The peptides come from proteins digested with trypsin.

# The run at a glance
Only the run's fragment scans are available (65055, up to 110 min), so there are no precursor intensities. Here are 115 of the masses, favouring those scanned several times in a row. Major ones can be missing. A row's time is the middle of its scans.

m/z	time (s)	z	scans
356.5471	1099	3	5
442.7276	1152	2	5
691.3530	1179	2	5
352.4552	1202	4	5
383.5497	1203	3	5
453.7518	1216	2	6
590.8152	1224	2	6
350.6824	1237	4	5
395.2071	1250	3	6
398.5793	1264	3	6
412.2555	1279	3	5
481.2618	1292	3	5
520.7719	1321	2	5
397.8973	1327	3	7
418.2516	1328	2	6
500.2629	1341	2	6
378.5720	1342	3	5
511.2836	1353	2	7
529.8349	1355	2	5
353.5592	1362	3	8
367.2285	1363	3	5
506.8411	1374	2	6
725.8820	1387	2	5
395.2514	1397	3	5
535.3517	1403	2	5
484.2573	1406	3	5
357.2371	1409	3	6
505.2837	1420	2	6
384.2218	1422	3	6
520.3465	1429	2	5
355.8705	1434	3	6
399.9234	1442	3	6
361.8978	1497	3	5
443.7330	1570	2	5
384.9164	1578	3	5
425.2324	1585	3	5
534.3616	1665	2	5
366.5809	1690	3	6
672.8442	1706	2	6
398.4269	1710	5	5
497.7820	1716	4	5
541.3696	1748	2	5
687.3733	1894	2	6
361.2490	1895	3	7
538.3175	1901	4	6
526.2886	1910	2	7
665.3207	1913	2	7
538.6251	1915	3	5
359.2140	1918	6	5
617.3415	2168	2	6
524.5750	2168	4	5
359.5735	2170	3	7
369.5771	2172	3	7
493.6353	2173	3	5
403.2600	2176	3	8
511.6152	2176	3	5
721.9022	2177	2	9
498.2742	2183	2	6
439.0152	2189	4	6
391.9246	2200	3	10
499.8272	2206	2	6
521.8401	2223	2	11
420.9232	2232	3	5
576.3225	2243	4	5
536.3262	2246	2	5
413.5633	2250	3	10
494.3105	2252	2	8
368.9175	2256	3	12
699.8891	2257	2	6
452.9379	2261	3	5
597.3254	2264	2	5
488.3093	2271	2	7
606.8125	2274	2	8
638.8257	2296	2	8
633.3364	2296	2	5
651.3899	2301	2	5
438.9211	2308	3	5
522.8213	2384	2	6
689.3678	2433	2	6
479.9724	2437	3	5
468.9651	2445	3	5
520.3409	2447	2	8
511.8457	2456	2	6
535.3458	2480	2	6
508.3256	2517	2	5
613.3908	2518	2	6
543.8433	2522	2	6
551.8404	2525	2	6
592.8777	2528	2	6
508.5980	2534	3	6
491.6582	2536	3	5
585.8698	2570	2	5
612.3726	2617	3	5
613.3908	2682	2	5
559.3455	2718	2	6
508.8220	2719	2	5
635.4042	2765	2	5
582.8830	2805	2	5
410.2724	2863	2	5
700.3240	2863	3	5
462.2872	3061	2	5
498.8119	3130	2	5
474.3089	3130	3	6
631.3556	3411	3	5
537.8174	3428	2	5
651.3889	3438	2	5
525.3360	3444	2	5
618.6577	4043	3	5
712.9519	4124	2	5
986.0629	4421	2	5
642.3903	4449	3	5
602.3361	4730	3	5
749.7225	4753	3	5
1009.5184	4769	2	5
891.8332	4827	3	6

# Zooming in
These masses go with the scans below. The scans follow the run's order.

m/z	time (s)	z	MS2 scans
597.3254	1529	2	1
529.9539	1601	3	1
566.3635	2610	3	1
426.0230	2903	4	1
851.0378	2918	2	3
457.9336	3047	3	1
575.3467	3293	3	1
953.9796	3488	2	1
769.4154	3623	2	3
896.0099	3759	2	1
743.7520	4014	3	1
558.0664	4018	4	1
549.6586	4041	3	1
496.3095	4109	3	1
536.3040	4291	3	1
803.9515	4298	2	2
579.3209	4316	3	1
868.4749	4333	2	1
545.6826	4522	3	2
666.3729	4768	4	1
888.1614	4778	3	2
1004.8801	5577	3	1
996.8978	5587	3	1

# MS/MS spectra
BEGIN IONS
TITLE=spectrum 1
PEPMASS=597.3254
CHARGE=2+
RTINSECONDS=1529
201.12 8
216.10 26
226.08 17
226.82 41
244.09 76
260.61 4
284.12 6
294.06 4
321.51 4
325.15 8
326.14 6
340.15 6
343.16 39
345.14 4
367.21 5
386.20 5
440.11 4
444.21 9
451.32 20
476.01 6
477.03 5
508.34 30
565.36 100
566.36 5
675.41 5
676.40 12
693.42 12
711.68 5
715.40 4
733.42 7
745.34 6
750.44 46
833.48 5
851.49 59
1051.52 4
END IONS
Peptide candidates:
1. NEVTGQGGK[TMTpro] (prob. 0.99)
Fragment matches: 201.12 = VT internal, 216.10 = a2, 226.08 = b2-18, 244.09 = b2, 325.15 = b3-18, 326.14 = b3-17, 343.16 = b3, 367.21 = y5-17^2, 386.20 = VTGQ internal, 444.21 = b4, 451.32 = y1, 508.34 = y2, 565.36 = y3, 675.41 = y4-18, 676.40 = y4-17, 693.42 = y4, 733.42 = y5-17, 750.44 = y5, 833.48 = y6-18, 851.49 = y6

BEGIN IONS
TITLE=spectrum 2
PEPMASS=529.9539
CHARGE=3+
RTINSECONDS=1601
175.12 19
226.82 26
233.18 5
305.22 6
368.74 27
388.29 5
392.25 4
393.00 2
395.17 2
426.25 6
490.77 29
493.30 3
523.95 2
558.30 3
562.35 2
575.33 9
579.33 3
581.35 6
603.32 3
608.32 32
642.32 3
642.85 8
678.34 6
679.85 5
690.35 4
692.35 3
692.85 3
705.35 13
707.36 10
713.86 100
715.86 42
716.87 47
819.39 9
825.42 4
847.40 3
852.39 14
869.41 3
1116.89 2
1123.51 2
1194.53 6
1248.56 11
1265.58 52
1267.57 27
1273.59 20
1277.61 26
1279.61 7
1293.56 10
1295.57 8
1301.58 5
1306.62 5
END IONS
Peptide candidates:
1. [TMTpro]-STDEDK[TMTpro]ER (prob. 0.99)
Fragment matches: 175.12 = y1, 305.22 = tag ion, 368.74 = y3^2, 392.25 = b1, 426.25 = y4^2, 490.77 = y5^2, 493.30 = b2, 523.95 = parent-18^3, 608.32 = b3, 642.85 = b6^2, 707.36 = b7^2, 852.39 = b5

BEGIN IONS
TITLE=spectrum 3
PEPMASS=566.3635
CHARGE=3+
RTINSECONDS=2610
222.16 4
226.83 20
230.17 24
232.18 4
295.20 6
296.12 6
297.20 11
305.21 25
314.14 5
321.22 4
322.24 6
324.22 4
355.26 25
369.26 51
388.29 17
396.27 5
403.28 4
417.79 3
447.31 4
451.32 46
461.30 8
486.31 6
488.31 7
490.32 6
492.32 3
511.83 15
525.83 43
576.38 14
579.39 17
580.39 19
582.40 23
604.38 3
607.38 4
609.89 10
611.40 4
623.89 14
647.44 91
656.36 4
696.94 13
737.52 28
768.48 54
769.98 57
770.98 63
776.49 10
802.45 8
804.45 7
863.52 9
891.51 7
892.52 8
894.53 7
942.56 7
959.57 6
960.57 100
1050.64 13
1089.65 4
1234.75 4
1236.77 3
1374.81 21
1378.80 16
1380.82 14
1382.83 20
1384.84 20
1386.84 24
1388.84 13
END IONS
Peptide candidates:
1. [TMTpro]-K[TMTpro]PSEPVK[TMTpro] (prob. 0.99)
Fragment matches: 296.12 = PSE-18 internal, 305.21 = tag ion, 314.14 = PSE internal, 324.22 = y3^2, 369.26 = b1^2, 417.79 = b2^2, 451.32 = y1, 461.30 = b3^2, 525.83 = b4^2, 623.89 = b6^2, 647.44 = y3, 737.52 = b1, 776.49 = y4, 863.52 = y5, 942.56 = y6-18, 960.57 = y6, 1050.64 = b4

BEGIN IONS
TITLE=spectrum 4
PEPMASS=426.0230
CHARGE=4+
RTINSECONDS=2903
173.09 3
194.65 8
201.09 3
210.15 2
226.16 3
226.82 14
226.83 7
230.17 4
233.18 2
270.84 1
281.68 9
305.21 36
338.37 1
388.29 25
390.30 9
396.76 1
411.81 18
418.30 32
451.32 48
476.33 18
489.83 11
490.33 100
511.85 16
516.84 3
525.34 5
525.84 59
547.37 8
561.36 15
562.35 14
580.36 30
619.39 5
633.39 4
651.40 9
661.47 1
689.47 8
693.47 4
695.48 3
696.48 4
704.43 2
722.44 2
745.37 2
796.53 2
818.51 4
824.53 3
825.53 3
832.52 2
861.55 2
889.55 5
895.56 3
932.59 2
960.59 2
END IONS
Peptide candidates:
1. [TMTpro]-LK[TMTpro]EAAEK[TMTpro] (prob. 0.98)
Fragment matches: 173.09 = EA-28 internal, 201.09 = EA internal, 226.16 = y1^2, 281.68 = y2-18^2, 305.21 = tag ion, 390.30 = a1, 418.30 = b1, 451.32 = y1, 490.33 = b3^2, 516.84 = b4-18^2, 525.84 = b4^2, 561.36 = b5^2, 562.35 = y2-18, 580.36 = y2, 633.39 = y3-18, 651.40 = y3, 704.43 = y4-18, 722.44 = y4

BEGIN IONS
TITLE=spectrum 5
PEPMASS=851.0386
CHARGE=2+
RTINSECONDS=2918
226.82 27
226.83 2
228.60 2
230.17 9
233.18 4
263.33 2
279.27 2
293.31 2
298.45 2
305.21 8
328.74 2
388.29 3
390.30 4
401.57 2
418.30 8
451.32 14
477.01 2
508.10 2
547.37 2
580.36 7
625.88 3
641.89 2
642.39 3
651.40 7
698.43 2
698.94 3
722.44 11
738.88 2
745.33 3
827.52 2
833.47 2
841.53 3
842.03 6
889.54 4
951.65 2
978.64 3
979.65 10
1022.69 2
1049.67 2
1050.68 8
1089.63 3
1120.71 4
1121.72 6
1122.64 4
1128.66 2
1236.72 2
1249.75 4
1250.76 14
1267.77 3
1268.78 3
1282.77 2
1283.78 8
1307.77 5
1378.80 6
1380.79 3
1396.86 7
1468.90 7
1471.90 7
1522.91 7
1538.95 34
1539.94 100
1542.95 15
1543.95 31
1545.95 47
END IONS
Same neutral mass as scan 4, in a different charge state and at about the same time. Shared peaks include scan 4's b1, y1, y2, y3 and y4.
Peptide candidates:
1. [TMTpro]-LK[TMTpro]EAAEK[TMTpro] (prob. 0.98)
Fragment matches: 305.21 = tag ion, 390.30 = a1, 418.30 = b1, 451.32 = y1, 580.36 = y2, 625.88 = b6^2, 642.39 = y6^2, 651.40 = y3, 722.44 = y4, 833.47 = y5-18, 842.03 = parent-18^2, 951.65 = a3, 979.65 = b3, 1022.69 = a4, 1050.68 = b4, 1121.72 = b5, 1250.76 = b6, 1283.78 = y6

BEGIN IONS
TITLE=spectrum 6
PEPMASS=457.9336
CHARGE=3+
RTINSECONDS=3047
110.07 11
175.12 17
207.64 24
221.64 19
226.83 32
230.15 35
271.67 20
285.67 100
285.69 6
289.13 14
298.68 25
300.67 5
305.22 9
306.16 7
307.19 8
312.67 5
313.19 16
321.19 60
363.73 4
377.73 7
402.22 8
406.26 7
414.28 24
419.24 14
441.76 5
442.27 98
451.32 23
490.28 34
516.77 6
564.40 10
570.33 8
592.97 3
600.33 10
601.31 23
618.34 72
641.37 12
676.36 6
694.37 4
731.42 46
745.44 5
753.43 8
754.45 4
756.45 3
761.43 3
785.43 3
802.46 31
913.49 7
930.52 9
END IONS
Peptide candidates:
1. [TMTpro]-HQAIQALMR (prob. 0.99)
Fragment matches: 110.07 = imm. H, 175.12 = y1, 221.64 = b1^2, 285.67 = b2^2, 289.13 = y2-17, 305.22 = tag ion, 306.16 = y2, 312.67 = b3-17^2, 313.19 = QAI internal, 321.19 = b3^2, 377.73 = b4^2, 402.22 = y3-17, 414.28 = a1, 419.24 = y3, 441.76 = b5^2, 442.27 = b1, 490.28 = y4, 570.33 = b2, 601.31 = y5-17, 618.34 = y5, 641.37 = b3, 731.42 = y6, 754.45 = b4, 785.43 = y7-17, 802.46 = y7, 913.49 = y8-17, 930.52 = y8

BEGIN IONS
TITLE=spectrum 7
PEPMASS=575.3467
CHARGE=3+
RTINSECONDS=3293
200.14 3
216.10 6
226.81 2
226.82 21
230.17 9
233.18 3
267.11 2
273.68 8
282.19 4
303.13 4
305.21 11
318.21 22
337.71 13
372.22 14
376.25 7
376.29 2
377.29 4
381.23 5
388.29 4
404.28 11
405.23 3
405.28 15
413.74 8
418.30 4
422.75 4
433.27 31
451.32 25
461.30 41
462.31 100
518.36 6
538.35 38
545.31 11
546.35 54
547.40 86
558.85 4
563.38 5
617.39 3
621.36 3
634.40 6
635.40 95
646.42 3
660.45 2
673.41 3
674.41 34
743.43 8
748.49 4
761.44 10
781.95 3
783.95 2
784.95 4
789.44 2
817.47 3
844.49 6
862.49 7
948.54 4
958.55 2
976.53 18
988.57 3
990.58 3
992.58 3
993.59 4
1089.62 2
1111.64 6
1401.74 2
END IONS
Peptide candidates:
1. [TMTpro]-AGLQSTNLPSK[TMTpro] (prob. 0.99)
Fragment matches: 216.10 = QS internal, 303.13 = STN internal, 305.21 = tag ion, 318.21 = y3^2, 376.25 = b1, 433.27 = b2, 451.32 = y1, 518.36 = a3, 538.35 = y2, 546.35 = b3, 617.39 = y3-18, 635.40 = y3, 646.42 = a4, 674.41 = b4, 743.43 = b5-18, 748.49 = y4, 761.44 = b5, 844.49 = b6-18, 862.49 = b6, 948.54 = a7, 976.53 = b7, 1089.62 = b8

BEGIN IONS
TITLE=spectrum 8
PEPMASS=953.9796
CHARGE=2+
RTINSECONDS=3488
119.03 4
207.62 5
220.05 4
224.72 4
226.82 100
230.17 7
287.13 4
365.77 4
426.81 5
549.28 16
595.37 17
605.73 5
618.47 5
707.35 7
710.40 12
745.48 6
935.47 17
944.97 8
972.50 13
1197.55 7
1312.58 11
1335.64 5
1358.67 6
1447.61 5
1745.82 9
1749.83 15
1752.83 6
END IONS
Peptide candidates:
1. [TMTpro]-EDGTIDFDDGSK[TMTpro] (prob. 0.90)
Fragment matches: 549.28 = b2, 595.37 = y3, 707.35 = b4, 710.40 = y4, 935.47 = b6, 944.97 = parent-18^2, 972.50 = y6, 1197.55 = b8, 1312.58 = b9, 1358.67 = y10

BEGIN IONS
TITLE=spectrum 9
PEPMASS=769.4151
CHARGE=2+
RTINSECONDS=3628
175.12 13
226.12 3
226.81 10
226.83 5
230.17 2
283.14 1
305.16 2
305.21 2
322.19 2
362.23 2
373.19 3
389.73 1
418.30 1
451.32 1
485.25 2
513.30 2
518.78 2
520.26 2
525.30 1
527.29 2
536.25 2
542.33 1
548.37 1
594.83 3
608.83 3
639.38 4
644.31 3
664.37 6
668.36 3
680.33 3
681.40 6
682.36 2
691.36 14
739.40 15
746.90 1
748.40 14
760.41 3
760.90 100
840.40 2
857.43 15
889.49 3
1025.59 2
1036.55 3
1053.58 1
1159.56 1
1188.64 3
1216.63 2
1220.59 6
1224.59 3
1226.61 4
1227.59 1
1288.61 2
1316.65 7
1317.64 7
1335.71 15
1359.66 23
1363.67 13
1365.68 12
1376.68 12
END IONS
Peptide candidates:
1. [TMTpro]-GYRPQFYFR (prob. 0.99)
Fragment matches: 175.12 = y1, 226.12 = PQ internal, 305.16 = y2-17, 305.21 = tag ion, 322.19 = y2, 362.23 = b1, 373.19 = PQF internal, 389.73 = b4^2, 485.25 = y3, 518.78 = b6-17^2, 525.30 = b2, 527.29 = b6^2, 536.25 = PQFY internal, 608.83 = b7^2, 664.37 = b3-17, 681.40 = b3, 682.36 = b8^2, 760.41 = parent-18^2, 760.90 = parent-17^2, 840.40 = y6-17, 857.43 = y6, 889.49 = b5-17, 1025.59 = a6, 1036.55 = b6-17, 1053.58 = b6, 1159.56 = y8-17

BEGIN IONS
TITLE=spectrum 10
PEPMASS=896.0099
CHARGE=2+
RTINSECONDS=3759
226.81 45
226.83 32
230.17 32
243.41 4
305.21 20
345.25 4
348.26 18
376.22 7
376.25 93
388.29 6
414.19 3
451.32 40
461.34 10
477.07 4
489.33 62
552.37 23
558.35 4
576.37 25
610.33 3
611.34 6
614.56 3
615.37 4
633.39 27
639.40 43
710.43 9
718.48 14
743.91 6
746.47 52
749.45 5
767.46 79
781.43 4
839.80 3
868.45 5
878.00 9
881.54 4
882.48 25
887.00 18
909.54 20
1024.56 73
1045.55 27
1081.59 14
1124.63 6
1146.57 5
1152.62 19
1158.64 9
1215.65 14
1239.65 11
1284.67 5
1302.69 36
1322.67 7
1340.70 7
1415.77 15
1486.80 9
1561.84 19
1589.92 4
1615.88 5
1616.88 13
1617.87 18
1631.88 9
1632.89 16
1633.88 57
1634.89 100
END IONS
Peptide candidates:
1. [TMTpro]-AISGLYDGASTK[TMTpro] (prob. 0.99)
Fragment matches: 305.21 = tag ion, 348.26 = a1, 376.25 = b1, 451.32 = y1, 461.34 = a2, 489.33 = b2, 552.37 = y2, 558.35 = b3-18, 576.37 = b3, 615.37 = b4-18, 633.39 = b4, 639.40 = y3, 710.43 = y4, 718.48 = a5, 746.47 = b5, 749.45 = y5-18, 767.46 = y5, 881.54 = a6, 882.48 = y6, 887.00 = parent-18^2, 909.54 = b6, 1024.56 = b7, 1045.55 = y7, 1081.59 = b8, 1124.63 = a9, 1152.62 = b9, 1158.64 = y8, 1215.65 = y9, 1239.65 = b10, 1284.67 = y10-18, 1302.69 = y10, 1340.70 = b11, 1415.77 = y11

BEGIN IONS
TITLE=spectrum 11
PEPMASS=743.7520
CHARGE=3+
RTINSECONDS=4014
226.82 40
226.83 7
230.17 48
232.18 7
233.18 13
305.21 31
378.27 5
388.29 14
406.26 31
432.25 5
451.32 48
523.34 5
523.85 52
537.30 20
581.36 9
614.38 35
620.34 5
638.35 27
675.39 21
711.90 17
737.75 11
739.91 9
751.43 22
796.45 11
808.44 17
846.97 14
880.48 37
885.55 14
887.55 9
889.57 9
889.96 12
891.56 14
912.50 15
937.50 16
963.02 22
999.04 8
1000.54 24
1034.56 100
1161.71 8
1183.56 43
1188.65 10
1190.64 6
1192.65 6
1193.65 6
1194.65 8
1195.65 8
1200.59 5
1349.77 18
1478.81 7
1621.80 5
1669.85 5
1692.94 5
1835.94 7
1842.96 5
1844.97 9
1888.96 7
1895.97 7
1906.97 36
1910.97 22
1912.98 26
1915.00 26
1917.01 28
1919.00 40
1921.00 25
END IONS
Peptide candidates:
1. [TMTpro]-TMTLEGMDK[TMTpro]YK[TMTpro] (prob. 0.99)
Fragment matches: 305.21 = tag ion, 378.27 = a1, 406.26 = b1, 451.32 = y1, 523.85 = y3^2, 537.30 = b2, 581.36 = y4^2, 614.38 = y2, 620.34 = b3-18, 638.35 = b3, 675.39 = y6^2, 737.75 = parent-18^3, 739.91 = y7^2, 751.43 = b4, 796.45 = y8^2, 808.44 = b9^2, 846.97 = y9^2, 880.48 = b5, 889.96 = b10^2, 912.50 = y10^2, 937.50 = b6, 1161.71 = y4, 1183.56 = b8, 1349.77 = y6, 1478.81 = y7, 1692.94 = y9

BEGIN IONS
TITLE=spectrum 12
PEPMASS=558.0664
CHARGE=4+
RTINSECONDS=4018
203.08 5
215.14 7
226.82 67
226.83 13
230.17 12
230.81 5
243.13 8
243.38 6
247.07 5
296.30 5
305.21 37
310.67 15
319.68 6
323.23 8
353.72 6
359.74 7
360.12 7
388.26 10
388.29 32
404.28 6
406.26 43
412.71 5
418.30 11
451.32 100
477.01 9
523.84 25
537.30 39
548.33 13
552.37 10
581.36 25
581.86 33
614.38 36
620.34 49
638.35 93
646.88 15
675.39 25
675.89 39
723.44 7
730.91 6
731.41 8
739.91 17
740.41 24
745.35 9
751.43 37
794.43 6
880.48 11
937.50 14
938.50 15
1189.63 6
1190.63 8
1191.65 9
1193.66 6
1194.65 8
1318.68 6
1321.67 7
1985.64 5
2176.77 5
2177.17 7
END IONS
The same neutral mass as scan 11, in a different charge state and at about the same time. Recurring here: that scan's b5, b6, y1, y2, y3^2, y4^2, y6^2 and y7^2.
Peptide candidates:
1. [TMTpro]-TMTLEGMDK[TMTpro]YK[TMTpro] (prob. 0.99)
Fragment matches: 215.14 = TL internal, 243.13 = LE internal, 247.07 = MD internal, 305.21 = tag ion, 406.26 = b1, 451.32 = y1, 523.84 = y3^2, 537.30 = b2, 548.33 = DK[TMTpro] internal, 581.36 = y4^2, 581.86 = y4^2 iso1, 614.38 = y2, 620.34 = b3-18, 638.35 = b3, 646.88 = y5^2, 675.39 = y6^2, 675.89 = y6^2 iso1, 723.44 = a4, 730.91 = y7-18^2, 731.41 = y7-18^2 iso1, 739.91 = y7^2, 740.41 = y7^2 iso1, 751.43 = b4, 880.48 = b5, 937.50 = b6, 938.50 = b6 iso1

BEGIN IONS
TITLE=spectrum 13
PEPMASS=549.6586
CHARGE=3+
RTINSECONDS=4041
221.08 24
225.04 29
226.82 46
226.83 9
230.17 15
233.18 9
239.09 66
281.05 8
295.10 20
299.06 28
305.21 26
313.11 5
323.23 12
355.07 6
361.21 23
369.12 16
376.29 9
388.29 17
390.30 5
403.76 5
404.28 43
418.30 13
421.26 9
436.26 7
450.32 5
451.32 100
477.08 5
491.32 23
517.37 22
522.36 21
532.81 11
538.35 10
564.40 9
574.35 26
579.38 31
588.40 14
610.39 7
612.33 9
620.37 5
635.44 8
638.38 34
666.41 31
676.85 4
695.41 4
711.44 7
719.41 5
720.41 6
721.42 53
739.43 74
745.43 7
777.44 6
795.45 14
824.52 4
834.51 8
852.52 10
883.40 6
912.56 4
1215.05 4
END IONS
Peptide candidates:
1. [TMTpro]-VSFTIESGAK[TMTpro] (prob. 0.99)
Fragment matches: 305.21 = tag ion, 376.29 = a1, 404.28 = b1, 451.32 = y1, 491.32 = b2, 522.36 = y2, 579.38 = y3, 610.39 = a3, 620.37 = b3-18, 638.38 = b3, 666.41 = y4, 711.44 = a4, 721.42 = b4-18, 739.43 = b4, 777.44 = y5-18, 795.45 = y5, 824.52 = a5, 834.51 = b5-18, 852.52 = b5

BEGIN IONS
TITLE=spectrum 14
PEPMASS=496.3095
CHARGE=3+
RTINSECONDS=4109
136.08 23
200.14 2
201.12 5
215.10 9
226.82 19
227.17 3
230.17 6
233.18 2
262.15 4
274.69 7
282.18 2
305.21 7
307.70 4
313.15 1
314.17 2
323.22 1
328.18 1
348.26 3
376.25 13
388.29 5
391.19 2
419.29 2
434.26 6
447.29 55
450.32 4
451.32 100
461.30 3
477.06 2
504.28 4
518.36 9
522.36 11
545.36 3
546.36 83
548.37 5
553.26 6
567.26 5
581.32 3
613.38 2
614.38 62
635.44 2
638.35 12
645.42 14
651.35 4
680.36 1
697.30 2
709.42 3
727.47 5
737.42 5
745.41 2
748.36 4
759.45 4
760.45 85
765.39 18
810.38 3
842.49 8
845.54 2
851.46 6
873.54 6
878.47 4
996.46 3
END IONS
Peptide candidates:
1. [TMTpro]-AAVVDLYK[TMTpro] (prob. 0.99)
Fragment matches: 136.08 = imm. Y, 215.10 = VD internal, 305.21 = tag ion, 307.70 = y2^2, 314.17 = VVD internal, 328.18 = VDL internal, 348.26 = a1, 376.25 = b1, 419.29 = a2, 447.29 = b2, 451.32 = y1, 518.36 = a3, 546.36 = b3, 614.38 = y2, 645.42 = b4, 727.47 = y3, 760.45 = b5, 842.49 = y4, 845.54 = a6, 873.54 = b6
Another precursor seems to contribute: [TMTpro]-EFGVNLAK[TMTpro], charge 3, m/z 495.97; its peaks: 522.36 = y2, 581.32 = b2, 635.44 = y3, 638.35 = b3, 737.42 = b4, 851.46 = b5

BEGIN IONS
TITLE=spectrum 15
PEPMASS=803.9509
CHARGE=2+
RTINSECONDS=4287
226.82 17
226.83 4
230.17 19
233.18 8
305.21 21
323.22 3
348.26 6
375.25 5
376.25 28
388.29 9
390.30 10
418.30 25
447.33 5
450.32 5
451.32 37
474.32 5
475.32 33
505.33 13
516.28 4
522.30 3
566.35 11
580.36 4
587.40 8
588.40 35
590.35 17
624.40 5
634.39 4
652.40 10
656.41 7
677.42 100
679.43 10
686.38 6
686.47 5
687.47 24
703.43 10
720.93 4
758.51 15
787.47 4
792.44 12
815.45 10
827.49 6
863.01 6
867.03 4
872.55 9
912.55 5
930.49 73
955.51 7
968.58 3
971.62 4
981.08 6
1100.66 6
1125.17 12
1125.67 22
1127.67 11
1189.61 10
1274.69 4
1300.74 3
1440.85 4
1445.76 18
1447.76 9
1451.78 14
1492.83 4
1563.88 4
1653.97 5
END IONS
Peptide candidates:
1. [TMTpro]-LSFYDPEK[TMTpro] (prob. 0.99)
Fragment matches: 305.21 = tag ion, 390.30 = a1, 418.30 = b1, 451.32 = y1, 505.33 = b2, 580.36 = y2, 624.40 = a3, 634.39 = b3-18, 652.40 = b3, 677.42 = y3, 792.44 = y4, 930.49 = b5, 955.51 = y5, 1189.61 = y7
Another precursor seems to contribute: [TMTpro]-AVLVAGGVEAEK[TMTpro]LDK[TMTpro], charge 3, m/z 804.49; its peaks: 475.32 = b2, 566.35 = y2, 588.40 = b3, 679.43 = y3, 687.47 = b4, 758.51 = b5, 872.55 = b7, 971.62 = b8, 1100.66 = b9, 1300.74 = b11, 1440.85 = y7, 1653.97 = y10

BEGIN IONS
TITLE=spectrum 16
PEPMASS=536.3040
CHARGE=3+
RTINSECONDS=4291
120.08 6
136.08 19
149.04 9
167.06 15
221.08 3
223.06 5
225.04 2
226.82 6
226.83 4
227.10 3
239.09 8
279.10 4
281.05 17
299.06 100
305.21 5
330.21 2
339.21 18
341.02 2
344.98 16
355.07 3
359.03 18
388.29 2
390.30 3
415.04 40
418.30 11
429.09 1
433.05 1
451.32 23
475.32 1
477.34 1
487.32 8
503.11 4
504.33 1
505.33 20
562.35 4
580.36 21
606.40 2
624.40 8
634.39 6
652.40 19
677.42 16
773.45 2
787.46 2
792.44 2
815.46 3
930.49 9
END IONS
Same neutral mass as scan 15, at another charge and at about the same time. Recurring here: scan 15's b1, b2, b3, b5, y1, y2, y3 and y4.
Peptide candidates:
1. [TMTpro]-LSFYDPEK[TMTpro] (prob. 0.99)
Fragment matches: 120.08 = imm. F, 136.08 = imm. Y, 227.10 = PE internal, 279.10 = YD internal, 305.21 = tag ion, 330.21 = y3-18^2, 339.21 = y3^2, 390.30 = a1, 418.30 = b1, 451.32 = y1, 477.34 = a2, 487.32 = b2-18, 505.33 = b2, 562.35 = y2-18, 580.36 = y2, 624.40 = a3, 634.39 = b3-18, 652.40 = b3, 677.42 = y3, 787.46 = a4, 792.44 = y4, 815.46 = b4, 930.49 = b5

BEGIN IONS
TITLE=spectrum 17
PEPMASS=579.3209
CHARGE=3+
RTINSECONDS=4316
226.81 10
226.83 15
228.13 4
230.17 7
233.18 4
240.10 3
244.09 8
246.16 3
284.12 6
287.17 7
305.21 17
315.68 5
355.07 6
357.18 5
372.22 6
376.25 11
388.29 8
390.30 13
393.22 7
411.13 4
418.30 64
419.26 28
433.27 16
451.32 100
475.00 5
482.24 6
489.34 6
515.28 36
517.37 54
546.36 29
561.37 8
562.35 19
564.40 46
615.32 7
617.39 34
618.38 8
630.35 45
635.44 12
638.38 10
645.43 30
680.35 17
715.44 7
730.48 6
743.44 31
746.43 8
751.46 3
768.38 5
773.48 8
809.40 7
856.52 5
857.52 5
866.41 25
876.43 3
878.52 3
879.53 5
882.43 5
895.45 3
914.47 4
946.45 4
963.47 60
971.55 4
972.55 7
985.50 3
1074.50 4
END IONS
Peptide candidates:
1. [TMTpro]-IVQQPGETWFAR (prob. 0.99)
Fragment matches: 246.16 = y2, 284.12 = PGE internal, 305.21 = tag ion, 390.30 = a1, 393.22 = y3, 418.30 = b1, 482.24 = y8^2, 517.37 = b2, 645.43 = b3, 680.35 = y5, 773.48 = b4, 809.40 = y6, 866.41 = y7, 946.45 = y8-17, 963.47 = y8, 1074.50 = y9-17
Another precursor seems to contribute: [TMTpro]-NPGGLLDQAIK[TMTpro], charge 3, m/z 578.69; its peaks: 451.32 = y1, 564.40 = y2, 630.35 = b4, 635.44 = y3, 743.44 = b5, 856.52 = b6, 878.52 = y5, 971.55 = b7

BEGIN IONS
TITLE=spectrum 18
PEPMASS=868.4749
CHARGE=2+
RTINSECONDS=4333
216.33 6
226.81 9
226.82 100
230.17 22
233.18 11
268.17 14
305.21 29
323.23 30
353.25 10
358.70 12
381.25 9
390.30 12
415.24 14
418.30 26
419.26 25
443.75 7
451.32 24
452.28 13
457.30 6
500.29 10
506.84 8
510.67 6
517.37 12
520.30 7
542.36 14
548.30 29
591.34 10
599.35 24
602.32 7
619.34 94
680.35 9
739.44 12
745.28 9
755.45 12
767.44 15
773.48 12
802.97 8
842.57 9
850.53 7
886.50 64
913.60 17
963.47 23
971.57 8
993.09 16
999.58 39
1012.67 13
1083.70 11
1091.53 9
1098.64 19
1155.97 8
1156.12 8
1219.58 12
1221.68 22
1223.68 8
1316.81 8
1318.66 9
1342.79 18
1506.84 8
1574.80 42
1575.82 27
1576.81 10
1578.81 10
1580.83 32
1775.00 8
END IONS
The same neutral mass as scan 17, in a different charge state and at about the same time. Shared peaks include that scan's b1, b2, b4, y5 and y8.
Peptide candidates:
1. [TMTpro]-IVQQPGETWFAR (prob. 0.90)
Fragment matches: 305.21 = tag ion, 390.30 = a1, 418.30 = b1, 517.37 = b2, 680.35 = y5, 773.48 = b4, 963.47 = y8, 1091.53 = y9, 1219.58 = y10, 1318.66 = y11

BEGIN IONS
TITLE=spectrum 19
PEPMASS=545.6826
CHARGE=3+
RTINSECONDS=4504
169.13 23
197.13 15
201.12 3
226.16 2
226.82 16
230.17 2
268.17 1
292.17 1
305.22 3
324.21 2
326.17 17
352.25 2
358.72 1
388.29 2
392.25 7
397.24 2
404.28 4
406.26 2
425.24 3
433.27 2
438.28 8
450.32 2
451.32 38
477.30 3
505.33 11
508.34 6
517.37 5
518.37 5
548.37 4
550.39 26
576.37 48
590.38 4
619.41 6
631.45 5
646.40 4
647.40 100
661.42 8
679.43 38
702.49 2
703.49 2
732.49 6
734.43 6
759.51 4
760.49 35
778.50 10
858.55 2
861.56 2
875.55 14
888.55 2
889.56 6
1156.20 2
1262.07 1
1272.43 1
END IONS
Peptide candidates:
1. [TMTpro]-SLAAIPVEVK[TMTpro] (prob. 0.99)
Fragment matches: 169.13 = PV-28 internal, 197.13 = PV internal, 226.16 = y1^2, 305.22 = tag ion, 326.17 = PVE internal, 392.25 = b1, 425.24 = PVEV internal, 438.28 = y5^2, 451.32 = y1, 505.33 = b2, 548.37 = a3, 550.39 = y2, 576.37 = b3, 619.41 = a4, 647.40 = b4, 661.42 = y3-18, 679.43 = y3, 732.49 = a5, 760.49 = b5, 778.50 = y4, 875.55 = y5

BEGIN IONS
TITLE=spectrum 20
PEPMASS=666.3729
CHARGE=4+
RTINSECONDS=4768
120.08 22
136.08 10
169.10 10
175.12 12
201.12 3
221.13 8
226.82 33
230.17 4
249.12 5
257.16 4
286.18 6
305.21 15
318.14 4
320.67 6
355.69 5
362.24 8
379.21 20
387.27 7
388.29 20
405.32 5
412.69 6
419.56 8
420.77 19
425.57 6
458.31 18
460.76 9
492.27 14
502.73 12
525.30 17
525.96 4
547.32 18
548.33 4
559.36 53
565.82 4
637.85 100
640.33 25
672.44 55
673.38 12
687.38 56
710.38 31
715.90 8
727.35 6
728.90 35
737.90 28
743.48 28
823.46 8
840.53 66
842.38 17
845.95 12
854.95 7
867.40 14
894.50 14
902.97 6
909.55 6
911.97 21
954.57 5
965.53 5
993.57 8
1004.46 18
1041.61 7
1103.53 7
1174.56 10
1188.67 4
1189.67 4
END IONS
Peptide candidates:
1. [TMTpro]-GYDSDK[TMTpro]VTFSNPAITALVR (prob. 0.99)
Fragment matches: 120.08 = imm. F, 136.08 = imm. Y, 169.10 = PA internal, 175.12 = y1, 201.12 = VT internal, 221.13 = TF-28 internal, 249.12 = TF internal, 257.16 = y2-17, 286.18 = AIT internal, 305.21 = tag ion, 362.24 = b1, 387.27 = y3, 420.77 = y8^2, 458.31 = y4, 525.30 = b2, 559.36 = y5, 637.85 = b6^2, 640.33 = b3, 672.44 = y6, 687.38 = b7^2, 727.35 = b4, 728.90 = b8-18^2, 737.90 = b8^2, 743.48 = y7, 840.53 = y8, 842.38 = b5, 845.95 = b10-18^2, 854.95 = b10^2, 902.97 = b11-18^2, 911.97 = b11^2, 954.57 = y9, 1041.61 = y10, 1188.67 = y11, 1189.67 = y11 iso1

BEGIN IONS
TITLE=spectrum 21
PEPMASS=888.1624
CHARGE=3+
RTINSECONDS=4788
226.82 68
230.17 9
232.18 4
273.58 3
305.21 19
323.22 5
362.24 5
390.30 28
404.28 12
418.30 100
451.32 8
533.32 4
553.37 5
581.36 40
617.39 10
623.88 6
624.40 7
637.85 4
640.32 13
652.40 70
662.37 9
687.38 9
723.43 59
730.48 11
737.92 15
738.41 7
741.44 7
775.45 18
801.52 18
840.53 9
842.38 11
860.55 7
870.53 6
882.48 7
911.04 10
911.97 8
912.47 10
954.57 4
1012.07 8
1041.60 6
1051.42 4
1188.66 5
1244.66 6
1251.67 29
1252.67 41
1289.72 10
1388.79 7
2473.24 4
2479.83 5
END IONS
The same neutral mass as scan 20, at another charge and at about the same time. Recurring here: scan 20's b5, b6^2, b7^2, b11^2, y8, y9, y10 and y11.
Peptide candidates:
1. [TMTpro]-GYDSDK[TMTpro]VTFSNPAITALVR (prob. 0.99)
Fragment matches: 305.21 = tag ion, 362.24 = b1, 637.85 = b6^2, 640.32 = b3, 687.38 = b7^2, 840.53 = y8, 842.38 = b5, 882.48 = parent-17^3, 911.04 = y14^2, 911.97 = b11^2, 912.47 = b11^2 iso1, 954.57 = y9, 1012.07 = y16^2, 1041.60 = y10, 1188.66 = y11, 1289.72 = y12, 1388.79 = y13

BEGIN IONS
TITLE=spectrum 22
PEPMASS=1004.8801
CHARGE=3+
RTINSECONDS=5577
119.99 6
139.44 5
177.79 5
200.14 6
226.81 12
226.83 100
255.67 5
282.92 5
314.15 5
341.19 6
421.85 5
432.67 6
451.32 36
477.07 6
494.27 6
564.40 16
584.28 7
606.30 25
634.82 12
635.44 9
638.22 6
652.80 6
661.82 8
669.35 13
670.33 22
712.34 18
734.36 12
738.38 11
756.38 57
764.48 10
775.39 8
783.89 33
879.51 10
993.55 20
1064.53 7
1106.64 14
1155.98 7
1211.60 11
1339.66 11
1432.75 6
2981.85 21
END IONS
Peptide candidates:
1. [TMTpro]-NYSSPPNFGAQVVAAVLNDEALK[TMTpro] (prob. 0.99)
Fragment matches: 451.32 = y1, 564.40 = y2, 584.28 = PPNFGA internal, 635.44 = y3, 669.35 = b3, 738.38 = b4-18, 756.38 = b4, 764.48 = y4, 879.51 = y5, 993.55 = y6, 1064.53 = b7, 1106.64 = y7, 1211.60 = b8, 1339.66 = b10

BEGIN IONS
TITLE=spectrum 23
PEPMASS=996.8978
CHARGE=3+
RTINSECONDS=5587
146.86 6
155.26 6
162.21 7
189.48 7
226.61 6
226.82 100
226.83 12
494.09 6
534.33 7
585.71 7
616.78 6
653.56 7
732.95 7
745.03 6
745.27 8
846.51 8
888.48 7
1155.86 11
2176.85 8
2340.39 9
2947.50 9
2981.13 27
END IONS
Peptide candidates: unassigned

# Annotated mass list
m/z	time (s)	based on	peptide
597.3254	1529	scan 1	NEVTGQGGK[TMTpro]
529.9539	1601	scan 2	[TMTpro]-STDEDK[TMTpro]ER
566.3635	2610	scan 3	[TMTpro]-K[TMTpro]PSEPVK[TMTpro]
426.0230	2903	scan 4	[TMTpro]-LK[TMTpro]EAAEK[TMTpro]
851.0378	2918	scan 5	[TMTpro]-LK[TMTpro]EAAEK[TMTpro]
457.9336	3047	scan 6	[TMTpro]-HQAIQALMR
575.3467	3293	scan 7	[TMTpro]-AGLQSTNLPSK[TMTpro]
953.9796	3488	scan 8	[TMTpro]-EDGTIDFDDGSK[TMTpro]
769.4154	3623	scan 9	[TMTpro]-GYRPQFYFR
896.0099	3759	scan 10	[TMTpro]-AISGLYDGASTK[TMTpro]
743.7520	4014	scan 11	[TMTpro]-TMTLEGMDK[TMTpro]YK[TMTpro]
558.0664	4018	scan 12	[TMTpro]-TMTLEGMDK[TMTpro]YK[TMTpro]
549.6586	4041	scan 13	[TMTpro]-VSFTIESGAK[TMTpro]
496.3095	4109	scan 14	[TMTpro]-AAVVDLYK[TMTpro]
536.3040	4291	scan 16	[TMTpro]-LSFYDPEK[TMTpro]
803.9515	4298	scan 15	[TMTpro]-LSFYDPEK[TMTpro]
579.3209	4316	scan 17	[TMTpro]-IVQQPGETWFAR
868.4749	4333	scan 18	[TMTpro]-IVQQPGETWFAR
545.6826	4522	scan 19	[TMTpro]-SLAAIPVEVK[TMTpro]
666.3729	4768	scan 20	[TMTpro]-GYDSDK[TMTpro]VTFSNPAITALVR
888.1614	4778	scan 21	[TMTpro]-GYDSDK[TMTpro]VTFSNPAITALVR
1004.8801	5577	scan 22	[TMTpro]-NYSSPPNFGAQVVAAVLNDEALK[TMTpro]
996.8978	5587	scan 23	no label